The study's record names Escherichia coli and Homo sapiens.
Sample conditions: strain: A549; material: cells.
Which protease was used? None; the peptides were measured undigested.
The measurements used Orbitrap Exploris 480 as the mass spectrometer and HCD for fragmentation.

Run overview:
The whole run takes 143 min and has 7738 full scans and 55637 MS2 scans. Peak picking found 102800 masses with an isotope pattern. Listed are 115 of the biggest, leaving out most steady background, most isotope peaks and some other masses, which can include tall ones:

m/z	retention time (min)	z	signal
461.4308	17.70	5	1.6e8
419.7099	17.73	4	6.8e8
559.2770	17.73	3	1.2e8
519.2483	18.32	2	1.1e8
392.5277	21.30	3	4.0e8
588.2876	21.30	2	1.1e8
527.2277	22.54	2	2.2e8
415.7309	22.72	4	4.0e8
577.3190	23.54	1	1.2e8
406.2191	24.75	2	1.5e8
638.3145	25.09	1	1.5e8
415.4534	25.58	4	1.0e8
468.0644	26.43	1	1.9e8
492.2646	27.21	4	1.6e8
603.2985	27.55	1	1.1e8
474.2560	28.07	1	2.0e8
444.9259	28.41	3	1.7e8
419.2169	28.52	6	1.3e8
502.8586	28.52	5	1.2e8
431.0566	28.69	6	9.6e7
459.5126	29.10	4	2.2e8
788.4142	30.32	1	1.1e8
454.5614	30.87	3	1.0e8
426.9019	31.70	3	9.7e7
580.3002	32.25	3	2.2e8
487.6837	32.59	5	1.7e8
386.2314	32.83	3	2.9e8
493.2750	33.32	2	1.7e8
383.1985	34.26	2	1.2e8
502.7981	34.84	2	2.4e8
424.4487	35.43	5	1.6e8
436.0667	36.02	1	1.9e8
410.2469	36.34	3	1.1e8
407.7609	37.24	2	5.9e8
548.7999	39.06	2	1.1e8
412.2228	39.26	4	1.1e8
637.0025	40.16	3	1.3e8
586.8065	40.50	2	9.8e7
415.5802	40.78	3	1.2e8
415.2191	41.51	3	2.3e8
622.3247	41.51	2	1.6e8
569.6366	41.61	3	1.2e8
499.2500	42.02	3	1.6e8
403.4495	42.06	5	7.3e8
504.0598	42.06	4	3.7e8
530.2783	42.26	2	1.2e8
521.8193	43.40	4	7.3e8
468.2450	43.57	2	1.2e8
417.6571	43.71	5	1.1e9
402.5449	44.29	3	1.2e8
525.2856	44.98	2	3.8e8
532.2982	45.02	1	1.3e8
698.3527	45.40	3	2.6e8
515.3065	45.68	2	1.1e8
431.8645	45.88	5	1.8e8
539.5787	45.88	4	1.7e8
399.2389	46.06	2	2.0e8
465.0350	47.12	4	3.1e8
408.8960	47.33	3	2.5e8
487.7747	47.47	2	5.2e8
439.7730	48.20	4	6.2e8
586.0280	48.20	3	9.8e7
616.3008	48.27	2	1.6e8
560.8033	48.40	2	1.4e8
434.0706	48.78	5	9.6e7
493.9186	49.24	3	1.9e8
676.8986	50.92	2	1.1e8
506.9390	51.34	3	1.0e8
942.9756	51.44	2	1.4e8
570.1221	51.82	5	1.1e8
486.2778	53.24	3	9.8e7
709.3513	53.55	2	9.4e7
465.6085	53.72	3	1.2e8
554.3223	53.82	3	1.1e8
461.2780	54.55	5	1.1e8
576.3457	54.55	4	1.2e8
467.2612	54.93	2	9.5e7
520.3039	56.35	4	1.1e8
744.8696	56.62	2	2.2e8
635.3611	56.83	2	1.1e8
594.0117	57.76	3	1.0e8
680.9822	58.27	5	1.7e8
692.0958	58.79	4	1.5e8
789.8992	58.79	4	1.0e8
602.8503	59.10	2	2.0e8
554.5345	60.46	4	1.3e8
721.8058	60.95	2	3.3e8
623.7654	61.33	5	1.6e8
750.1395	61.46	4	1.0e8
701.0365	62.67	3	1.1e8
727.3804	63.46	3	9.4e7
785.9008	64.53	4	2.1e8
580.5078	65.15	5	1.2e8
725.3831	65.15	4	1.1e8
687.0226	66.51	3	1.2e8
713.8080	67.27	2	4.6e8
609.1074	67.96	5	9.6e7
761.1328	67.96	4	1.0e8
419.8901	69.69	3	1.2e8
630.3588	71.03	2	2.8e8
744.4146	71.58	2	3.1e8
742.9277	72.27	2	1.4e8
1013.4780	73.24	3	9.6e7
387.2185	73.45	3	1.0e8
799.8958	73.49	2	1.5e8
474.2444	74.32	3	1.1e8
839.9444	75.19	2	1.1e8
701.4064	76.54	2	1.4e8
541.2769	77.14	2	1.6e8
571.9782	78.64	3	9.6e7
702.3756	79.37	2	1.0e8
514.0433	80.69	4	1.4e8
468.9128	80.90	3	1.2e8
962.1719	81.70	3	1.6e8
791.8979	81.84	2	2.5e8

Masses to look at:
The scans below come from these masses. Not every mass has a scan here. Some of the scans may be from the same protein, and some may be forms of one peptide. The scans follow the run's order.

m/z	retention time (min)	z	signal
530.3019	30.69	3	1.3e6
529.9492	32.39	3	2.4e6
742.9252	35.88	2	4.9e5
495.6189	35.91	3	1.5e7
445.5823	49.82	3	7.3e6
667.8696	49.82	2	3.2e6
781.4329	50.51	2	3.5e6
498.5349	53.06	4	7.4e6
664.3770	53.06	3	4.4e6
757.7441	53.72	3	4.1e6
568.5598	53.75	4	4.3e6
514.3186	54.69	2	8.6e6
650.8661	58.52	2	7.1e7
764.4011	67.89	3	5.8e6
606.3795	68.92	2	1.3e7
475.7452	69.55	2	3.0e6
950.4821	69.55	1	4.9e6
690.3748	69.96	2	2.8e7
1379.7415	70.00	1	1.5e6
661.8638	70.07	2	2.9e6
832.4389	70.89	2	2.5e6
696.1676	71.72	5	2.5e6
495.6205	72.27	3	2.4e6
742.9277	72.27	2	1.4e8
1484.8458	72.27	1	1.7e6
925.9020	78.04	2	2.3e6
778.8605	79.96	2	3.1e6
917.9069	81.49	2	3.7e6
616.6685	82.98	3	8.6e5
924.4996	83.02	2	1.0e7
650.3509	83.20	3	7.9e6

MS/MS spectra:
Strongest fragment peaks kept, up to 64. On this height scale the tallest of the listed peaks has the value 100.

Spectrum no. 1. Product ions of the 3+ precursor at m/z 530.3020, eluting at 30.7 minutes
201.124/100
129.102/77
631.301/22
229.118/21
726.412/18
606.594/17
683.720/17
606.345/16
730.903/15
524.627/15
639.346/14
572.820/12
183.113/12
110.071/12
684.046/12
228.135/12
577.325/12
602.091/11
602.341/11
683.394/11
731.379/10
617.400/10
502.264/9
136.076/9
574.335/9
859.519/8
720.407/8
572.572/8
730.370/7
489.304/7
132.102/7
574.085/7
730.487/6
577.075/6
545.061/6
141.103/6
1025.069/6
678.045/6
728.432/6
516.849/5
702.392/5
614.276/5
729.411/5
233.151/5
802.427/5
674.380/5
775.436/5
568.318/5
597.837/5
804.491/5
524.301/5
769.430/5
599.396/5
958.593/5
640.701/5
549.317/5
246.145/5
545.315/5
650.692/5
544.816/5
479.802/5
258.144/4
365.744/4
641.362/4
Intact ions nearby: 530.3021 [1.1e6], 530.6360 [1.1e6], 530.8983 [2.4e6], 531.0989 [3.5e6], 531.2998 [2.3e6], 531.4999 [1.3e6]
ID: KGSGTAEVELKKGATL (prob. 99%)
Peak annotations: 631.301: b7, 606.345: b12-NH3 2+, 730.903: y15 2+, 524.627: prec-NH3 3+, 617.400: y6, 502.264: b6, 859.519: y8, 720.407: b15-H2O 2+, 730.370: b8, 489.304: y5, 132.102: y1, 730.487: y7, 702.392: y14 2+, 614.276: b7-NH3, 729.411: b15 2+, 233.151: y2, 524.301: prec-H2O 3+, 599.396: y6-H2O, 958.593: y9, 479.802: y9 2+, 365.744: y7 2+

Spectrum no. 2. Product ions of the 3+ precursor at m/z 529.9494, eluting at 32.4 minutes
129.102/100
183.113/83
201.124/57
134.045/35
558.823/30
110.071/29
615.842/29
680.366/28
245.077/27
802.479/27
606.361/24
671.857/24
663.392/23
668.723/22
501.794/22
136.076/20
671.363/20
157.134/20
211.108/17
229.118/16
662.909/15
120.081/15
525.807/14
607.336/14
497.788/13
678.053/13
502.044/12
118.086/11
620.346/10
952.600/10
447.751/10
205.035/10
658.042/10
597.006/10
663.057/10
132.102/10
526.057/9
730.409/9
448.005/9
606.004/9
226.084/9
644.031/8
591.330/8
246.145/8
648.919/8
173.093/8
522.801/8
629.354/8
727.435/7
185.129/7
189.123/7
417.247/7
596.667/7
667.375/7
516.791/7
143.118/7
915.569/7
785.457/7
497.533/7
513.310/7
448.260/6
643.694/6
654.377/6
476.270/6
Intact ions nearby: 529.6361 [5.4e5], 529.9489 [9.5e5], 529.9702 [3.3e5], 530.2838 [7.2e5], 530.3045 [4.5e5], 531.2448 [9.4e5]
ID: EVENGGSLGSKKGVNL (prob. 99%)
Peak annotations: 201.124: a2, 558.823: y12 2+, 615.842: y13 2+, 680.366: y14 2+, 802.479: y8, 671.857: b14 2+, 671.363: y14-H2O 2+, 211.108: b2-H2O, 229.118: b2, 607.336: y13-NH3 2+, 132.102: y1, 246.145: y2, 915.569: y9, 785.457: y8-NH3

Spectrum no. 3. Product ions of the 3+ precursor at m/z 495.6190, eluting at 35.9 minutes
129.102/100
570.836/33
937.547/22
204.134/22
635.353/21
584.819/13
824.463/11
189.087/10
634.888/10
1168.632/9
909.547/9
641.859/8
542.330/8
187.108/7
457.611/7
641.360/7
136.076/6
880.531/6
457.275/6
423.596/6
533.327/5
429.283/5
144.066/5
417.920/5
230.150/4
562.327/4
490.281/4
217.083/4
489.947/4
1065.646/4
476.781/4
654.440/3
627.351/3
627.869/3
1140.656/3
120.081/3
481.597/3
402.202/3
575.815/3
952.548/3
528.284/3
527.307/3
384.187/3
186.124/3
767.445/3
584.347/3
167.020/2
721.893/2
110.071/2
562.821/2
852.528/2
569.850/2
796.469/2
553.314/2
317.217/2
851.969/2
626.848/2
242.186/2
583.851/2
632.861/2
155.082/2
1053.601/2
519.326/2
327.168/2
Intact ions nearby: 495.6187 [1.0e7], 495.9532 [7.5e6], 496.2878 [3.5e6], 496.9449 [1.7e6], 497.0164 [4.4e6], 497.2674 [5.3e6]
ID: DTKGPEIRTGLIKG (prob. 99%)
Peak annotations: 570.836: y11 2+, 204.134: y2, 584.819: b11 2+, 189.087: a2, 634.888: y12 2+, 1168.632: b11, 641.859: b12 2+ isotope, 542.330: y10 2+, 187.108: y2-NH3, 457.611: y13 3+ isotope, 641.360: b12 2+, 457.275: y13 3+, 423.596: y12 3+, 533.327: y10-H2O 2+, 429.283: y8 2+, 562.327: y11-NH3 2+, 490.281: prec-NH3 3+ isotope, 217.083: b2, 489.947: prec-NH3 3+, 1065.646: y10-H2O, 1140.656: y11, 402.202: b4, 575.815: b11-H2O 2+, 528.284: b10 2+, 384.187: b4-H2O, 186.124: y2-H2O, 317.217: y3, 632.861: b12-NH3 2+, 327.168: b3-H2O

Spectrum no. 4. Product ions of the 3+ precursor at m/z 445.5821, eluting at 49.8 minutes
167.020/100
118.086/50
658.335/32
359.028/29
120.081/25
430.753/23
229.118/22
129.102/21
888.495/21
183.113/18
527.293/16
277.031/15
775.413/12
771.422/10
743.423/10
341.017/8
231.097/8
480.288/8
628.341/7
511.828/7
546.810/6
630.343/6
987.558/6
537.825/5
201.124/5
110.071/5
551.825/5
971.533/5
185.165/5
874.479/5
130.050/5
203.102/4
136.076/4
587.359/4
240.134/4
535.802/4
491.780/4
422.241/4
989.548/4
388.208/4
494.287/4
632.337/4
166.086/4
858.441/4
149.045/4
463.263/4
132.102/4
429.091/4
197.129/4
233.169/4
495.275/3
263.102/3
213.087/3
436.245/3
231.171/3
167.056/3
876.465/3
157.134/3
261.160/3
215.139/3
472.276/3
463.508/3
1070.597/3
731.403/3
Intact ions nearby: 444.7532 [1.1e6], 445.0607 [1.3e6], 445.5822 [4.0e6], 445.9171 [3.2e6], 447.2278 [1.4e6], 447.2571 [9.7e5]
ID: KQKGADFLVTEV (prob. 90%)
Peak annotations: 118.086: y1, 120.081: b2-H2O 2+, 229.118: y2-H2O, 888.495: b8, 775.413: b7, 628.341: b6, 987.558: b9, 240.134: b2-NH3, 535.802: b10-H2O 2+, 388.208: b7 2+, 494.287: b9 2+, 1070.597: b10-H2O

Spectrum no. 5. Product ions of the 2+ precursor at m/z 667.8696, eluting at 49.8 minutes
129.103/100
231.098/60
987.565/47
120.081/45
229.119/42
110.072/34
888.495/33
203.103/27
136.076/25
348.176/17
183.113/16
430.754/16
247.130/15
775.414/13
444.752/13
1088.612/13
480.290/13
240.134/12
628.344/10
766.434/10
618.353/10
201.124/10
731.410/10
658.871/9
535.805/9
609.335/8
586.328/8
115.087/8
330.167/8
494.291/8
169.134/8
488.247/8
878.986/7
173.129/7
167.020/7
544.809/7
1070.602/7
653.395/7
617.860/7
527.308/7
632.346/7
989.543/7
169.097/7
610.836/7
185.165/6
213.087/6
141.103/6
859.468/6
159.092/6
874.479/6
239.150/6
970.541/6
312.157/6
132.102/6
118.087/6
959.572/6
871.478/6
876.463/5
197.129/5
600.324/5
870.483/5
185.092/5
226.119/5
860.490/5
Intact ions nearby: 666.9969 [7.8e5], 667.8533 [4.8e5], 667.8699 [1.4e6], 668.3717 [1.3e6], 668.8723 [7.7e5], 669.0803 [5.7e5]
The same neutral mass as scan 4, at another charge and at about the same time. Recurring here: scan 4's b6, b7, b8, b9, b9 2+ and y1.
ID: KQKGADFLVTEV (prob. 99%)
Peak annotations: 231.098: internal-TE, 987.565: b9, 120.081: immonium F, 229.119: y2-H2O, 888.495: b8, 203.103: internal-TE-CO, 348.176: y3, 183.113: internal-VT-H2O, 247.130: y2, 775.414: b7, 444.752: b8 2+, 1088.612: b10, 240.134: b2-NH3, 628.344: b6, 201.124: internal-VT, 658.871: prec-H2O 2+, 535.805: b10-H2O 2+, 609.335: b11 2+, 330.167: y3-H2O, 494.291: b9 2+, 173.129: internal-VT-CO, 544.809: b10 2+, 1070.602: b10-H2O, 213.087: internal-TE-H2O, 239.150: b2-H2O, 970.541: b9-NH3, 118.087: y1, 959.572: a9, 871.478: b8-NH3, 600.324: b11-H2O 2+, 870.483: b8-H2O

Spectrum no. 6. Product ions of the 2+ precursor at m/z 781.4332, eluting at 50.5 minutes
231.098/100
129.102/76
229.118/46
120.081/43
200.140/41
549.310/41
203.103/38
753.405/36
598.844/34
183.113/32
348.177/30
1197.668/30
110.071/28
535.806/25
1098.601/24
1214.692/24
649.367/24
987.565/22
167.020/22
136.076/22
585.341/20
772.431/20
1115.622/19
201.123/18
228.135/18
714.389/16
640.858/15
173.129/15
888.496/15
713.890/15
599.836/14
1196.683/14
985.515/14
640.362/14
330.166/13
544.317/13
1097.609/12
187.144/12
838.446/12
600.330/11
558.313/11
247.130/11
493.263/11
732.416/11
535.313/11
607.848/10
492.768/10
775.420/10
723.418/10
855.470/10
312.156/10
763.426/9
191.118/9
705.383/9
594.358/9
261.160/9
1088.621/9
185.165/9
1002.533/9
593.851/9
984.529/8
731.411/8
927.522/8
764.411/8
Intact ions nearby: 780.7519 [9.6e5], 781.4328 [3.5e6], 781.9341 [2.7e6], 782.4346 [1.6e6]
Relative to scan 5, this peptide measures about 227.13 Da heavier. Shared peaks include scan 5's y2 and y3. Moved by the same mass, divided by the ion's charge: that scan's b6 to 855.470 (b8 here), b7 to 1002.533 (b9 here), b8 to 1115.622 (b10 here), b8 2+ to 558.313 (b10 2+ here), b9 to 1214.692 (b11 here).
ID: QVKQKGADFLVTEV (prob. 90%)
Peak annotations: 231.098: internal-TE, 229.118: y2-H2O, 120.081: immonium F, 200.140: a2, 549.310: b10-H2O 2+, 203.103: internal-TE-CO, 598.844: b11-H2O 2+, 183.113: internal-VT-H2O, 348.177: y3, 1197.668: b11-NH3, 1098.601: b10-NH3, 1214.692: b11, 649.367: b12-H2O 2+, 772.431: prec-H2O 2+, 1115.622: b10, 201.123: internal-VT, 228.135: b2, 714.389: b13-H2O 2+ isotope, 173.129: internal-VT-CO, 713.890: b13-H2O 2+, 1196.683: b11-H2O, 985.515: b9-NH3, 330.166: y3-H2O, 1097.609: b10-H2O, 838.446: b8-NH3, 558.313: b10 2+, 247.130: y2, 493.263: b9-NH3 2+, 607.848: b11 2+, 492.768: b9-H2O 2+, 723.418: b7-NH3, 855.470: b8, 261.160: internal-FL, 1002.533: b9, 984.529: b9-H2O

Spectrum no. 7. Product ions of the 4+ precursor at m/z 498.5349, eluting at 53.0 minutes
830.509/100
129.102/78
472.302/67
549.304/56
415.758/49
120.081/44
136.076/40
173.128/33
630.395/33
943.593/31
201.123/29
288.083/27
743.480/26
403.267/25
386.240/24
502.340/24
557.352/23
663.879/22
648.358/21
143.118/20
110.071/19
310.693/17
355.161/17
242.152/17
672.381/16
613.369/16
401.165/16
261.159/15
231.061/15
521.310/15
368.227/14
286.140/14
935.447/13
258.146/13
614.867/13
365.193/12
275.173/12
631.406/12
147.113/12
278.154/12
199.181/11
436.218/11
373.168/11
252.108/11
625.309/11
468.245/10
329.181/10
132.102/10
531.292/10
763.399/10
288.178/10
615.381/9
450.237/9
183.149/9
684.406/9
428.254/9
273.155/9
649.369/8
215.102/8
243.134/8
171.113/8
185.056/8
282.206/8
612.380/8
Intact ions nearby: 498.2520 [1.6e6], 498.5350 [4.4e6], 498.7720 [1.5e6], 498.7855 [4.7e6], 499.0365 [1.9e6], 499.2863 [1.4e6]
ID: GSKIYVDDGLISLQVKQK (prob. 99%)
Peak annotations: 830.509: y7, 129.102: y1-H2O, 472.302: y8 2+, 549.304: b5, 415.758: y7 2+, 136.076: immonium Y, 173.128: internal-IS-CO, 630.395: y5, 943.593: y8, 201.123: internal-IS, 288.083: internal-DDG, 743.480: y6, 403.267: y3, 386.240: b4, 502.340: y4, 557.352: y10 2+, 143.118: internal-GL-CO, 242.152: internal-LQ, 672.381: y12 2+, 613.369: y5-NH3, 401.165: internal-DDGL, 231.061: internal-DD, 521.310: a5, 368.227: b4-H2O, 286.140: internal-DGL, 935.447: b9, 258.146: y2-NH3, 614.867: y11 2+, 275.173: y2, 147.113: y1, 329.181: internal-SLQ, 531.292: b5-H2O, 763.399: b7, 428.254: internal-SLQV, 273.155: b3, 215.102: internal-VD, 171.113: internal-GL

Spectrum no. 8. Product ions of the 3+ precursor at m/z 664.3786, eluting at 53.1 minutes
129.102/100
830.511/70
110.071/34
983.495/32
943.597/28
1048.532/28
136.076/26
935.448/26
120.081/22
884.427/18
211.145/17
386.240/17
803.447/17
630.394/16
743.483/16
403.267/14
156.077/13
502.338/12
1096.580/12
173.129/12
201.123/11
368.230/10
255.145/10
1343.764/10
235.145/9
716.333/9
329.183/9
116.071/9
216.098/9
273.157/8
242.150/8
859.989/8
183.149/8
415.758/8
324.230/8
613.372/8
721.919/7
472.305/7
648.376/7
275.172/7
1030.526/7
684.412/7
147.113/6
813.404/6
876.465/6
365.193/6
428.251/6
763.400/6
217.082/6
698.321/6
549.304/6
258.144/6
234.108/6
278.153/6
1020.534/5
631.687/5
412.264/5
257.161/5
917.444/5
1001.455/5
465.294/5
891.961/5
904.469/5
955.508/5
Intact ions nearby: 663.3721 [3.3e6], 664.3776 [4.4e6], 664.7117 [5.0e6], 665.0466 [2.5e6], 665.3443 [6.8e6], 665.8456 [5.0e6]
The same neutral mass as scan 7, at another charge and at about the same time. Shared peaks include that scan's y3, y4, y5, y6, y7, y7 2+, y8 and y8 2+.
ID: GSKIYVDDGLISLQVKQK (prob. 99%)
Peak annotations: 129.102: y1-H2O, 830.511: y7, 943.597: y8, 1048.532: b10, 136.076: immonium Y, 935.448: b9, 386.240: b4, 803.447: y14 2+, 630.394: y5, 743.483: y6, 403.267: y3, 502.338: y4, 173.129: internal-IS-CO, 201.123: internal-IS, 368.230: b4-H2O, 255.145: b3-H2O, 1343.764: y12, 329.183: internal-SLQ, 273.157: b3, 242.150: internal-LQ, 859.989: y15 2+, 415.758: y7 2+, 613.372: y5-NH3, 721.919: y13 2+, 472.305: y8 2+, 648.376: b6, 275.172: y2, 1030.526: b10-H2O, 147.113: y1, 428.251: internal-SLQV, 763.400: b7, 549.304: b5, 258.144: y2-NH3, 1020.534: a10, 257.161: y2-H2O, 917.444: b9-H2O

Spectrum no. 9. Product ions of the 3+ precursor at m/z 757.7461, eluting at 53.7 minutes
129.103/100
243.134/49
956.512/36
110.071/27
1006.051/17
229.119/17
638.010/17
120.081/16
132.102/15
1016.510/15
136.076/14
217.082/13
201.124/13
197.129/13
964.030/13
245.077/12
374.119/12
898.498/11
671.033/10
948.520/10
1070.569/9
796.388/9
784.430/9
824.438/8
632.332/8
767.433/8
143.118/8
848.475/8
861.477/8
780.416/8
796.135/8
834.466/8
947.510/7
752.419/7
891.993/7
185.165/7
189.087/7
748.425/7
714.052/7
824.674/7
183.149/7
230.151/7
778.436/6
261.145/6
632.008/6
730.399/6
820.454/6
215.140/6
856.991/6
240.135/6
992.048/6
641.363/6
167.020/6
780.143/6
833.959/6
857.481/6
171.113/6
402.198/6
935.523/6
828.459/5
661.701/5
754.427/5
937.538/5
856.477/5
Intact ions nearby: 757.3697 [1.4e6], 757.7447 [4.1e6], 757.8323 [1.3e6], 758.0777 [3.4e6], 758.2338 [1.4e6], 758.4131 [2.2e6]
Relative to scan 3, the neutral mass is about 786.38 Da heavier. Recurring here: scan 3's b2, b4 and b12 2+. Shifted by that mass, divided by the ion's charge: that scan's y10 2+ to 935.523 (y18 2+ here), y11 2+ to 964.030 (y19 2+ here).
ID: DTKGPEIRTGLIKGSGTAEVEL (prob. 90%)
Peak annotations: 243.134: y2-H2O, 956.512: b19 2+, 1006.051: b20 2+, 132.102: y1, 217.082: b2, 964.030: y19 2+, 1070.569: b21 2+, 947.510: b19-H2O 2+, 891.993: b18 2+, 189.087: a2, 261.145: y2, 641.363: b12 2+, 402.198: b4, 935.523: y18 2+, 856.477: b17 2+

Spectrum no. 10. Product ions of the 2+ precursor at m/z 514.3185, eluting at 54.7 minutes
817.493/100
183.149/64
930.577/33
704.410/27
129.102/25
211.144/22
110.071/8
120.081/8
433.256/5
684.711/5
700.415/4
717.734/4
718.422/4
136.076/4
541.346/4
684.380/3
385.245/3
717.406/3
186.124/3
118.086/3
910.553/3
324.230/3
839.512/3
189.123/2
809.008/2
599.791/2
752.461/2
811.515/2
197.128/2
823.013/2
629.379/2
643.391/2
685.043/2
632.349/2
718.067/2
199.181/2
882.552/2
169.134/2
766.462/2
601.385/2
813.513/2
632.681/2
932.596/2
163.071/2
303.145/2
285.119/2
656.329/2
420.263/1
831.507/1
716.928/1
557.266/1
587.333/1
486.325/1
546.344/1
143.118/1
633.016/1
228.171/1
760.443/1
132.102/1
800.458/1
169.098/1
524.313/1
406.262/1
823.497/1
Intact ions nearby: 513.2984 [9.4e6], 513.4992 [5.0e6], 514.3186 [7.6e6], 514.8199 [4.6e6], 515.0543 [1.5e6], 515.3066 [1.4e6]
ID: PILYRPVAV (prob. 99%)
Peak annotations: 817.493: y7, 183.149: a2, 930.577: y8, 704.410: y6, 211.144: b2, 433.256: internal-LYR, 136.076: immonium Y, 541.346: y5, 385.245: y4, 118.086: y1, 910.553: b8, 324.230: b3, 839.512: b7, 189.123: y2, 811.515: a7, 197.128: internal-PV, 643.391: b5, 882.552: a8, 169.134: internal-PV-CO, 420.263: b7 2+, 546.344: internal-ILYR

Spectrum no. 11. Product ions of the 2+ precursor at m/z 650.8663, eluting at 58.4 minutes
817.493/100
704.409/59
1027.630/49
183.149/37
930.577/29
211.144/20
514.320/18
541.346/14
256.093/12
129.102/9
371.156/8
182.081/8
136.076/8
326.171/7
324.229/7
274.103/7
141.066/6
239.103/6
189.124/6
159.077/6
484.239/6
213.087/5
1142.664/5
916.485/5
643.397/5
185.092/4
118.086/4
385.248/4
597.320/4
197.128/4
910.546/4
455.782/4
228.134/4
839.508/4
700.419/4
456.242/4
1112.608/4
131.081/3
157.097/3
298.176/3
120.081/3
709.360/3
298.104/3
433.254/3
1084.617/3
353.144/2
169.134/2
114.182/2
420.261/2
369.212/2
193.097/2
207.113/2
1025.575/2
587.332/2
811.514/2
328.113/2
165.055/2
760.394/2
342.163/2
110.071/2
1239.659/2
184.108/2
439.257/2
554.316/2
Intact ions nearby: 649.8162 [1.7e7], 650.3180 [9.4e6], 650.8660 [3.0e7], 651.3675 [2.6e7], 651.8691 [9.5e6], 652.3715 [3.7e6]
Relative to scan 10, the neutral mass is about 273.10 Da heavier. Shared peaks include scan 10's y1, y2, y4, y5, y6, y7 and y8. Shifted by that mass: that scan's b2 to 484.239 (b5 here), b3 to 597.320 (b6 here), b5 to 916.485 (b8 here), b7 to 1112.608 (b10 here).
ID: ASDPILYRPVAV (prob. 99%)
Peak annotations: 817.493: y7, 704.409: y6, 1027.630: y9, 183.149: internal-PI-CO, 930.577: y8, 211.144: internal-PI, 514.320: y9 2+, 541.346: y5, 256.093: b3-H2O, 371.156: b4, 136.076: immonium Y, 326.171: internal-DPI, 324.229: internal-PIL, 274.103: b3, 141.066: b2-H2O, 189.124: y2, 159.077: b2, 484.239: b5, 213.087: internal-DP, 1142.664: y10, 916.485: b8, 643.397: internal-PILYR, 185.092: internal-DP-CO, 118.086: y1, 385.248: y4, 597.320: b6, 197.128: internal-PV, 456.242: a5, 1112.608: b10, 131.081: a2, 433.254: internal-LYR, 1084.617: a10, 353.144: b4-H2O, 169.134: internal-PV-CO, 760.394: b7, 439.257: internal-DPIL

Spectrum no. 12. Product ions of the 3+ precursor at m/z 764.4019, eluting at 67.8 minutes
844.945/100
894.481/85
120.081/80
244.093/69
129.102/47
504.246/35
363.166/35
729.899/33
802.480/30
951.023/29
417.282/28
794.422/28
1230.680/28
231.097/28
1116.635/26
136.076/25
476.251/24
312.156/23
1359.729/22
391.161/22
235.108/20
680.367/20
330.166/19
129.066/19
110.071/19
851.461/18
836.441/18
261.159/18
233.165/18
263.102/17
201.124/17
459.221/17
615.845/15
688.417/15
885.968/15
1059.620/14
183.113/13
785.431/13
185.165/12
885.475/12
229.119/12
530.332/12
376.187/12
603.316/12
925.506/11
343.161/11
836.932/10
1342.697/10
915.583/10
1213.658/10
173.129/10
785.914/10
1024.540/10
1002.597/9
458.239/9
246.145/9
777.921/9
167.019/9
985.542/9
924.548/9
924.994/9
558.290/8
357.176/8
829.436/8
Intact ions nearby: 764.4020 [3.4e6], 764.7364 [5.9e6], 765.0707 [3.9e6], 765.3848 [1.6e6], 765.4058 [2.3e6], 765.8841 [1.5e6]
Against scan 2, the neutral mass is about 703.36 Da heavier. The peaks in common include that scan's y2, y8, y13 2+ and y14 2+.
ID: GADFLVTEVENGGSLGSKKGVNL (prob. 99%)
Peak annotations: 844.945: y17 2+, 894.481: y18 2+, 120.081: immonium F, 244.093: b3, 504.246: b5, 363.166: a4, 729.899: y15 2+, 802.480: y8, 951.023: y19 2+, 794.422: y16 2+, 1230.680: y13, 231.097: internal-TE, 1116.635: y12, 476.251: a5, 312.156: internal-VTE-H2O, 1359.729: y14, 391.161: b4, 235.108: internal-DF-CO, 680.367: y14 2+, 330.166: internal-VTE, 129.066: b2, 836.441: y17-NH3 2+, 261.159: internal-FL, 233.165: internal-FL-CO, 263.102: internal-DF, 201.124: internal-VT, 615.845: y13 2+, 885.968: y18-NH3 2+, 1059.620: y11, 183.113: internal-VT-H2O, 885.475: y18-H2O 2+, 229.119: y2-NH3, 530.332: y5, 376.187: internal-DFL, 603.316: b6, 343.161: internal-VEN, 1342.697: y14-NH3, 1213.658: y13-NH3, 173.129: internal-VT-CO, 785.914: y16-NH3 2+, 1002.597: y10, 246.145: y2

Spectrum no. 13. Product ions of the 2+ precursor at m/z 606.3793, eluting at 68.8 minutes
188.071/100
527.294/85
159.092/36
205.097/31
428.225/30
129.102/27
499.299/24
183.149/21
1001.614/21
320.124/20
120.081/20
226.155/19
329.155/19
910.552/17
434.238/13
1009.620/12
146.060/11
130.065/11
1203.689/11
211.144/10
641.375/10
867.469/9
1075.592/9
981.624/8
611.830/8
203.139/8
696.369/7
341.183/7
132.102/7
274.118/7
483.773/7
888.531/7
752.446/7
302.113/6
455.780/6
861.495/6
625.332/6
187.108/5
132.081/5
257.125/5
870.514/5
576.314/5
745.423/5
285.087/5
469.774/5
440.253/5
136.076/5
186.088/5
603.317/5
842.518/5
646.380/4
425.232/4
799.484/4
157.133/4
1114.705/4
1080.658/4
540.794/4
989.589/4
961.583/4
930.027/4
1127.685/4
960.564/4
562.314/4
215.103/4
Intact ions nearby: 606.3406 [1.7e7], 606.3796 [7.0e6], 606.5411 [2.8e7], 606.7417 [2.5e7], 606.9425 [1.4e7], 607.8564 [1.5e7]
Compared with scan 10, this peptide measures about 184.12 Da heavier. Recurring here: that scan's b2 and b8. Shifted by that mass: that scan's y6 to 888.531 (y8 here), y7 to 1001.614 (y9 here), y8 to 1114.705 (y10 here).
ID: PILYRPVAVAL (prob. 99%)
Peak annotations: 183.149: a2, 1001.614: y9, 910.552: b8, 1009.620: b9, 211.144: b2, 981.624: a9, 203.139: y2, 132.102: y1, 888.531: y8, 455.780: b8 2+, 136.076: immonium Y, 1114.705: y10, 1080.658: b10

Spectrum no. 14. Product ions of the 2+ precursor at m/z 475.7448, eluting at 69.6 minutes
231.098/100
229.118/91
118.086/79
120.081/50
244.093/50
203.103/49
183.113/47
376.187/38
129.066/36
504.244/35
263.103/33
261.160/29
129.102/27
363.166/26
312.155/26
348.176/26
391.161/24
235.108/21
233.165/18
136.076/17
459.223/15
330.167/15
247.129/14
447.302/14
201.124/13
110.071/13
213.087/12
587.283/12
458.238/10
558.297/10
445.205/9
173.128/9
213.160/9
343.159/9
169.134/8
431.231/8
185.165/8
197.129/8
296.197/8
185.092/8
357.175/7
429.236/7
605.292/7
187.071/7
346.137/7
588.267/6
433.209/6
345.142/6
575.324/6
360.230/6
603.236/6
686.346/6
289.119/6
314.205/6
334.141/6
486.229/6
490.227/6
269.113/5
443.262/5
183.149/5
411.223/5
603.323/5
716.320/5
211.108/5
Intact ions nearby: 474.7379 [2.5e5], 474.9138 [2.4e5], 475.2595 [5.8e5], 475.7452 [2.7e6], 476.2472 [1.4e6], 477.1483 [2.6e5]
Compared with scan 4, this peptide measures about 384.25 Da lighter. Recurring here: scan 4's y1. Shifted by that mass: that scan's b6 to 244.093 (b3 here), b7 to 391.161 (b4 here), b8 to 504.244 (b5 here).
ID: GADFLVTEV (prob. 98%)
Peak annotations: 229.118: y2-H2O, 118.086: y1, 120.081: immonium F, 244.093: b3, 376.187: internal-DFL, 129.066: b2, 504.244: b5, 363.166: a4, 348.176: y3, 391.161: b4, 330.167: y3-H2O, 247.129: y2, 296.197: internal-LVT-H2O, 429.236: y4-H2O, 360.230: internal-FLV, 686.346: b7-H2O, 314.205: internal-LVT, 334.141: internal-ADF

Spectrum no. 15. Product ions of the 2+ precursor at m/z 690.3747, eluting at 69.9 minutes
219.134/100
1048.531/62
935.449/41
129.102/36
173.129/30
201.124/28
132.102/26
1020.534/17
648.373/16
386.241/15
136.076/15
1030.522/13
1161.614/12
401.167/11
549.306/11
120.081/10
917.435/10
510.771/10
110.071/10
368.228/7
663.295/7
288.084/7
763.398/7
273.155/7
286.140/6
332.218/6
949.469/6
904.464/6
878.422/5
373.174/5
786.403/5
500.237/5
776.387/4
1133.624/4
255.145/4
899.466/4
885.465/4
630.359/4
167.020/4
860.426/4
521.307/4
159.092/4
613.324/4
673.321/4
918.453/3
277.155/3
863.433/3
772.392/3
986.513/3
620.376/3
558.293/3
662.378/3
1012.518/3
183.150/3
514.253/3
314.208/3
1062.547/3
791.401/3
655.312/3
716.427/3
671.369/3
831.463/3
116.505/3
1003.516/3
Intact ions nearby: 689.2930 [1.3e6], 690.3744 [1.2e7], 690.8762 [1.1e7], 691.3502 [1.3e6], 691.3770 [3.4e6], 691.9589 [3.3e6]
Relative to scan 7, this peptide measures about 611.38 Da lighter. Shared peaks include scan 7's b3, b4, b5, b7 and b9. Moved by the same mass: scan 7's y6 to 132.102 (y1 here), y7 to 219.134 (y2 here), y8 to 332.218 (y3 here).
ID: GSKIYVDDGLISL (prob. 99%)
Peak annotations: 219.134: y2, 1048.531: b10, 935.449: b9, 201.124: y2-H2O, 132.102: y1, 1020.534: a10, 648.373: b6, 386.241: b4, 136.076: immonium Y, 1030.522: b10-H2O, 1161.614: b11, 401.167: internal-DDGL, 549.306: b5, 917.435: b9-H2O, 368.228: b4-H2O, 288.084: internal-DDG, 763.398: b7, 273.155: b3, 286.140: internal-DGL, 332.218: y3, 878.422: b8, 1133.624: a11, 255.145: b3-H2O, 630.359: b6-H2O, 521.307: a5, 277.155: internal-IY, 620.376: a6, 314.208: y3-H2O

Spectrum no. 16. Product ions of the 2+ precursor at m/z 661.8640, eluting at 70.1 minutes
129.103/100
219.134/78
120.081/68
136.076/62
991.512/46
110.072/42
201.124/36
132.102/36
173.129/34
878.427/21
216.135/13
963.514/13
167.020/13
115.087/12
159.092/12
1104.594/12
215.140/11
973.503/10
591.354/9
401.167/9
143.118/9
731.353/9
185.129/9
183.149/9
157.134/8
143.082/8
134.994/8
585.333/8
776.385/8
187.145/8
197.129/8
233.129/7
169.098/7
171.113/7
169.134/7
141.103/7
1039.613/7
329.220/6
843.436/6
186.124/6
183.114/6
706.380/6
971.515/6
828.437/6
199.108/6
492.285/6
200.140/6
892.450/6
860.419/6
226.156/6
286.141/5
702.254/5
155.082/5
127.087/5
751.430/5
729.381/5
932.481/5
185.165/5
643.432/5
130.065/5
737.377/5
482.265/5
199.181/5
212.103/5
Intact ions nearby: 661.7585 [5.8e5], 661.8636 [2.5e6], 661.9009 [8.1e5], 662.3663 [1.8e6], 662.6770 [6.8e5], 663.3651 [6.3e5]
Against scan 15, this peptide measures about 57.02 Da lighter. Recurring here: scan 15's y1 and y2. Shifted by that mass: scan 15's b3 to 216.135 (b2 here), b4 to 329.220 (b3 here), b5 to 492.285 (b4 here), b6 to 591.354 (b5 here), b7 to 706.380 (b6 here).
ID: SKIYVDDGLISL (prob. 99%)
Peak annotations: 219.134: y2, 136.076: immonium Y, 991.512: b9, 201.124: y2-H2O, 132.102: y1, 878.427: b8, 216.135: b2, 963.514: a9, 1104.594: b10, 973.503: b9-H2O, 591.354: b5, 401.167: internal-DDGL, 329.220: b3, 706.380: b6, 199.108: b2-NH3, 492.285: b4, 860.419: b8-H2O, 286.141: internal-DGL

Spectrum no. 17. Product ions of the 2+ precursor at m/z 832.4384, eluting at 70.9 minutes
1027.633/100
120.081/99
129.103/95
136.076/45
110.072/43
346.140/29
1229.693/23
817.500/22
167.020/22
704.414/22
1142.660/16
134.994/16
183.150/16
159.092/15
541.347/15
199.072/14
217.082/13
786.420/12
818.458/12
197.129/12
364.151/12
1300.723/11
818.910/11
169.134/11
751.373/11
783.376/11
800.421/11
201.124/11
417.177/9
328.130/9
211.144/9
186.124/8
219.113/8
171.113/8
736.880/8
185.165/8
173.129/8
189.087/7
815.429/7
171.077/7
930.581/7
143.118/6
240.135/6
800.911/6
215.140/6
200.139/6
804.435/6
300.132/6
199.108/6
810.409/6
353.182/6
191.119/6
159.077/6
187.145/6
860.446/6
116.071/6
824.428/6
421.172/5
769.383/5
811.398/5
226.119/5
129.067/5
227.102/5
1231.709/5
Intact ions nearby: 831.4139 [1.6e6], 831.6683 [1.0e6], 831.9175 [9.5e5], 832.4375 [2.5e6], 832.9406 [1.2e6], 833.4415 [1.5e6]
Compared with scan 11, this peptide measures about 363.14 Da heavier. Recurring here: scan 11's y5, y6, y7, y8, y9 and y10.
ID: ESFASDPILYRPVAV (prob. 99%)
Peak annotations: 1027.633: y9, 120.081: immonium F, 136.076: immonium Y, 346.140: b3-H2O, 1229.693: y11, 817.500: y7, 704.414: y6, 1142.660: y10, 183.150: internal-PI-CO, 541.347: y5, 199.072: b2-H2O, 217.082: b2, 197.129: internal-PV, 364.151: b3, 1300.723: y12, 169.134: internal-PV-CO, 417.177: b4-H2O, 211.144: internal-PI, 219.113: internal-FA, 171.113: y2-H2O, 189.087: a2, 930.581: y8, 191.119: internal-FA-CO, 159.077: internal-AS, 421.172: internal-FASD

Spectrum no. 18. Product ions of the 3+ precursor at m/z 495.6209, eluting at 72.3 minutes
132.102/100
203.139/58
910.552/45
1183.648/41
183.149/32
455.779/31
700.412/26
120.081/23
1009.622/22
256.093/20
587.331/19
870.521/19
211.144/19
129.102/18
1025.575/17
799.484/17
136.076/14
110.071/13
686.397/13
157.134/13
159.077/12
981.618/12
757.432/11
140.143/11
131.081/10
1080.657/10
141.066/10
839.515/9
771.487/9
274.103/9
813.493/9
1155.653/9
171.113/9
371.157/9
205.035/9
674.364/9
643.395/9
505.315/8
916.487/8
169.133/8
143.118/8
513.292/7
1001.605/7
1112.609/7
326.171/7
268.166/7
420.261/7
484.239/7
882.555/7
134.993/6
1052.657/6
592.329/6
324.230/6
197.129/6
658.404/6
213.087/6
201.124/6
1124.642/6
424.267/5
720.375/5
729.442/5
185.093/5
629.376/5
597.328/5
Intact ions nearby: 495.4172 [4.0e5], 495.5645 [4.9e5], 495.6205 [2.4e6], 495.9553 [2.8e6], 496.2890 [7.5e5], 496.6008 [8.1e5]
Relative to scan 11, the neutral mass is about 184.12 Da heavier. Shared peaks include scan 11's b2, b3, b4, b5, b6, b8 and b10. Shifted by that mass: that scan's y7 to 1001.605 (y9 here).
ID: ASDPILYRPVAVAL (prob. 99%)
Peak annotations: 132.102: y1, 203.139: y2, 1183.648: b11, 256.093: b3-H2O, 136.076: immonium Y, 159.077: b2, 131.081: a2, 141.066: b2-H2O, 274.103: b3, 1155.653: a11, 371.157: b4, 643.395: internal-PILYR, 916.487: b8, 1001.605: y9, 1112.609: b10, 326.171: internal-DPI, 268.166: internal-PVA, 484.239: b5, 592.329: b11 2+, 324.230: internal-PIL, 424.267: internal-RPVA, 597.328: b6

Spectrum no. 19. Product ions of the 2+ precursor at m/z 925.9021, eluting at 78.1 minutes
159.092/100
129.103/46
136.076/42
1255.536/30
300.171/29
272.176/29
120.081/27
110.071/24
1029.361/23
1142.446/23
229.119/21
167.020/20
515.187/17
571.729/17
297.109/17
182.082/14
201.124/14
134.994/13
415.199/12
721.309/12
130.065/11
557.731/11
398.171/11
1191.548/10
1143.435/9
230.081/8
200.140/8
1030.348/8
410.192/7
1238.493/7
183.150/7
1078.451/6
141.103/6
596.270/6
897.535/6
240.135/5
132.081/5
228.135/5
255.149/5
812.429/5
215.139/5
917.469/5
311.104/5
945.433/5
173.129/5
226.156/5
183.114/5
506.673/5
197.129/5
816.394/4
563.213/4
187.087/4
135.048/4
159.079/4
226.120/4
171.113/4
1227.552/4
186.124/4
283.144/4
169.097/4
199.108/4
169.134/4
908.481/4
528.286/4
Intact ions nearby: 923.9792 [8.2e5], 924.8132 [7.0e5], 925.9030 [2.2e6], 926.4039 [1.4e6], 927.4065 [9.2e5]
ID: YM[Oxidation]EKCDENILWLDY (prob. 99%)
Peak annotations: 159.092: immonium W, 136.076: immonium Y, 1255.536: b10, 300.171: internal-LW, 272.176: internal-LW-CO, 1029.361: b8, 1142.446: b9, 229.119: internal-LD, 515.187: b8 2+, 571.729: b9 2+, 297.109: y2, 182.082: y1, 201.124: internal-LD-CO, 415.199: internal-WLD, 721.309: b11 2+, 200.140: internal-NI-CO, 410.192: y3, 1238.493: b10-NH3, 1078.451: b9-CH4SO, 596.270: y4, 228.135: internal-NI, 311.104: b2, 506.673: b8-NH3 2+, 563.213: b9-NH3 2+

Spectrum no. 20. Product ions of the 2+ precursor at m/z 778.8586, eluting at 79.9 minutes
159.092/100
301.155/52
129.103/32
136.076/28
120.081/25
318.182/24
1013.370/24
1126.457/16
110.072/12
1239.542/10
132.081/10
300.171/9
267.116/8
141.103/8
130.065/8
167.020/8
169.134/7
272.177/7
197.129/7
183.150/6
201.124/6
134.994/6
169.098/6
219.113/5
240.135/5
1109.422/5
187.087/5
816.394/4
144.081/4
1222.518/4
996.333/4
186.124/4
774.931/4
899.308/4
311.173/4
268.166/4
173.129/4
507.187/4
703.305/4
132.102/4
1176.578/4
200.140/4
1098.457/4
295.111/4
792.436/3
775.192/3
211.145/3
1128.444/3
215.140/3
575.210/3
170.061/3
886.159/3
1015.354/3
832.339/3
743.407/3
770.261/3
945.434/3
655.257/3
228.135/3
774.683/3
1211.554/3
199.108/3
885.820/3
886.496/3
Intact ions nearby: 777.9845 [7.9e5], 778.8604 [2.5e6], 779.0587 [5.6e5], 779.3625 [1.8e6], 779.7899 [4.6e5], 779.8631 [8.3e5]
ID: YMEKCDENILWL (prob. 99%)
Peak annotations: 159.092: immonium W, 136.076: immonium Y, 318.182: y2, 1013.370: b8, 1126.457: b9, 1239.542: b10, 300.171: y2-H2O, 267.116: a2, 1109.422: b9-NH3, 1222.518: b10-NH3, 996.333: b8-NH3, 507.187: b8 2+, 132.102: y1, 200.140: internal-NI-CO, 1098.457: a9, 295.111: b2, 655.257: b5, 228.135: internal-NI

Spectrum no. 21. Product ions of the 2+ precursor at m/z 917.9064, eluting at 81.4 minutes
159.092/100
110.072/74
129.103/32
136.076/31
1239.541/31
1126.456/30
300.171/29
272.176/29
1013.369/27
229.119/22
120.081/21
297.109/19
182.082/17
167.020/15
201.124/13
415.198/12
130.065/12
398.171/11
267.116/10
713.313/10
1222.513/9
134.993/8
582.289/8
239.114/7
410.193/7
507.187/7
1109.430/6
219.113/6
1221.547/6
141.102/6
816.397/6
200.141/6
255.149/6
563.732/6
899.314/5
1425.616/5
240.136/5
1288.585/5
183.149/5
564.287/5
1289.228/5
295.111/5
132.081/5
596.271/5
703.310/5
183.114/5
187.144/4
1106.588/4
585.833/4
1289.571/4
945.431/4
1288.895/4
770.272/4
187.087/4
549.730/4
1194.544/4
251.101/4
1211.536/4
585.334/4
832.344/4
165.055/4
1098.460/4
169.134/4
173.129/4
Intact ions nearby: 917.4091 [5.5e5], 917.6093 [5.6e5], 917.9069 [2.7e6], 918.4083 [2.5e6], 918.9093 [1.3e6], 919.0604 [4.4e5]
Relative to scan 19, this peptide measures about 15.99 Da lighter. The peaks in common include scan 19's y1, y2, y3 and y4. Shifted by that mass, divided by the ion's charge: that scan's b2 to 295.111, b8 to 1013.369, b8 2+ to 507.187, b9 to 1126.456, b9 2+ to 563.732.
ID: YMEKCDENILWLDY (prob. 99%)
Peak annotations: 159.092: immonium W, 136.076: immonium Y, 1239.541: b10, 1126.456: b9, 300.171: internal-LW, 272.176: internal-LW-CO, 1013.369: b8, 229.119: internal-LD, 297.109: y2, 182.082: y1, 201.124: internal-LD-CO, 415.198: internal-WLD, 267.116: a2, 713.313: b11 2+, 1222.513: b10-NH3, 410.193: y3, 507.187: b8 2+, 1109.430: b9-NH3, 563.732: b9 2+, 1425.616: b11, 295.111: b2, 596.271: y4, 1211.536: a10, 1098.460: a9

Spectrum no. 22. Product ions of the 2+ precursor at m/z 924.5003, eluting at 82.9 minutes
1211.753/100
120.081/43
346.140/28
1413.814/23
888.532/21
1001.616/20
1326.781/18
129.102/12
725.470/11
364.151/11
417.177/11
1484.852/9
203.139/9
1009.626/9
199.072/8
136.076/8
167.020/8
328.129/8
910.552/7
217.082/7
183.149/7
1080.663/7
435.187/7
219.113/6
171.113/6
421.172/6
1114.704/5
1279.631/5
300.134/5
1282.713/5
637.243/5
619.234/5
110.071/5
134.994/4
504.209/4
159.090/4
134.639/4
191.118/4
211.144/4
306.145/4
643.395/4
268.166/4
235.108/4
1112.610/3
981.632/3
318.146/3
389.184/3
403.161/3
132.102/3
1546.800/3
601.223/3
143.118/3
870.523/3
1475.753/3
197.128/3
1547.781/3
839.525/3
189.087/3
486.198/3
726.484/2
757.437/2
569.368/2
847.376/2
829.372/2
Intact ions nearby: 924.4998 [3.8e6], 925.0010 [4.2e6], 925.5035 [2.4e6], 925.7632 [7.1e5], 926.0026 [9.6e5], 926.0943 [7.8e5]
Relative to scan 17, the neutral mass is about 184.12 Da heavier. The peaks in common include scan 17's b2 and b3. Moved by the same mass: that scan's y5 to 725.470 (y7 here), y6 to 888.532 (y8 here), y7 to 1001.616 (y9 here), y8 to 1114.704 (y10 here), y9 to 1211.753 (y11 here).
ID: ESFASDPILYRPVAVAL (prob. 99%)
Peak annotations: 1211.753: y11, 120.081: immonium F, 346.140: b3-H2O, 1413.814: y13, 888.532: y8, 1001.616: y9, 1326.781: y12, 725.470: y7, 364.151: b3, 417.177: b4-H2O, 1484.852: y14, 203.139: y2, 199.072: b2-H2O, 136.076: immonium Y, 217.082: b2, 183.149: internal-PI-CO, 435.187: b4, 219.113: internal-FA, 171.113: internal-VA, 421.172: internal-FASD, 1114.704: y10, 1279.631: b11, 637.243: b6, 619.234: b6-H2O, 504.209: b5-H2O, 191.118: internal-FA-CO, 211.144: internal-PI, 306.145: internal-SFA, 643.395: internal-PILYR, 268.166: internal-PVA, 235.108: internal-SF, 132.102: y1, 1546.800: b14, 143.118: internal-VA-CO, 1475.753: b13, 197.128: internal-PV, 189.087: a2, 569.368: y6, 847.376: b8, 829.372: b8-H2O

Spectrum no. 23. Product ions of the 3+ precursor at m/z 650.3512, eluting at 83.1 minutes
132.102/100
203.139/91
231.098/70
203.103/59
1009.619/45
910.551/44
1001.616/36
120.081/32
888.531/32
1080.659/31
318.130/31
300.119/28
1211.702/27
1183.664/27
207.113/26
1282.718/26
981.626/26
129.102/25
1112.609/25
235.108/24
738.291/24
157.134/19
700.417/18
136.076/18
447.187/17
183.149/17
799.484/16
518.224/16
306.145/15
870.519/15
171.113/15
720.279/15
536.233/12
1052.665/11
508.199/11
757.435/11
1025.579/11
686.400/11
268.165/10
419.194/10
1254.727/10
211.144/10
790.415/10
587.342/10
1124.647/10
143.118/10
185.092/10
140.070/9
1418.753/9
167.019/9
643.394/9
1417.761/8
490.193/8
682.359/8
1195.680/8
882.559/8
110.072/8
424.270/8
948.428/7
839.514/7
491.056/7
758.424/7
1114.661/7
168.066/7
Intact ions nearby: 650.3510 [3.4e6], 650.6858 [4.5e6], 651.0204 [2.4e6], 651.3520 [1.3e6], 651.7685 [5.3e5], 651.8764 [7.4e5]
Compared with scan 22, the neutral mass is about 101.05 Da heavier. Shared peaks include scan 22's y1, y2, y8 and y9. Moved by the same mass: scan 22's b2 to 318.130 (b3 here), b4 to 536.233 (b5 here), b6 to 738.291 (b7 here), b8 to 948.428 (b9 here).
ID: TESFASDPILYRPVAVAL (prob. 90%)
Peak annotations: 132.102: y1, 203.139: y2, 231.098: b2, 203.103: a2, 1001.616: y9, 120.081: immonium F, 888.531: y8, 318.130: b3, 300.119: b3-H2O, 207.113: internal-SF-CO, 235.108: internal-SF, 738.291: b7, 136.076: immonium Y, 447.187: b4-H2O, 183.149: internal-PI-CO, 518.224: b5-H2O, 306.145: internal-SFA, 171.113: internal-VA, 720.279: b7-H2O, 536.233: b5, 268.165: internal-PVA, 211.144: internal-PI, 143.118: internal-VA-CO, 643.394: internal-PILYR, 424.270: internal-RPVA, 948.428: b9

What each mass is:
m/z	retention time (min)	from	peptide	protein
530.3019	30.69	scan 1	KGSGTAEVELKKGATL	PKM
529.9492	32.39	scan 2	EVENGGSLGSKKGVNL	PKM
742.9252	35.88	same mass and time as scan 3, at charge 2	DTKGPEIRTGLIKG	PKM
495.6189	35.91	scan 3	DTKGPEIRTGLIKG	PKM
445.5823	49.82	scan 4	KQKGADFLVTEV	PKM
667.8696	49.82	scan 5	KQKGADFLVTEV	PKM
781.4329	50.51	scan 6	QVKQKGADFLVTEV	PKM
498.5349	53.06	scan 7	GSKIYVDDGLISLQVKQK	PKM
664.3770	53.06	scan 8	GSKIYVDDGLISLQVKQK	PKM
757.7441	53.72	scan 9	DTKGPEIRTGLIKGSGTAEVEL	PKM
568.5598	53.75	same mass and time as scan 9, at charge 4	DTKGPEIRTGLIKGSGTAEVEL	PKM
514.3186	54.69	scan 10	PILYRPVAV	PKM
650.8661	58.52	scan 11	ASDPILYRPVAV	PKM
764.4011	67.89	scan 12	GADFLVTEVENGGSLGSKKGVNL	PKM
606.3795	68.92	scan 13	PILYRPVAVAL	PKM
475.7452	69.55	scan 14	GADFLVTEV	PKM
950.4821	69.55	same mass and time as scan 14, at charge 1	GADFLVTEV	PKM
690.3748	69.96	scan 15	GSKIYVDDGLISL	PKM
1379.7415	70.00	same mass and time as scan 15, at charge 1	GSKIYVDDGLISL	PKM
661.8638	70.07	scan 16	SKIYVDDGLISL	PKM
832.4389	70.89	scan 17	ESFASDPILYRPVAV	PKM
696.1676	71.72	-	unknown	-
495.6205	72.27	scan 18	ASDPILYRPVAVAL	PKM
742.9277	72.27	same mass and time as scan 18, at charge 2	ASDPILYRPVAVAL	PKM
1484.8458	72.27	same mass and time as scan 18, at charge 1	ASDPILYRPVAVAL	PKM
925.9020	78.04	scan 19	YM[Oxidation]EKCDENILWLDY	PKM
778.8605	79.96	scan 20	YMEKCDENILWL	PKM
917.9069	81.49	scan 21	YMEKCDENILWLDY	PKM
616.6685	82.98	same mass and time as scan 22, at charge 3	ESFASDPILYRPVAVAL	PKM
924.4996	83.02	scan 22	ESFASDPILYRPVAVAL	PKM
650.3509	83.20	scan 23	TESFASDPILYRPVAVAL	PKM

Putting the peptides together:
- Scans 1, 2, 3, 4, 5, 6, 7, 8, 9, 10, 11, 12, 13, 14, 15, 16, 17, 18, 19, 20, 21, 22 and 23: 20 peptides of Pyruvate kinase PKM (PKM, P14618). These scans cover residues 95-140, 148-161 and 171-211 of its 531 residues.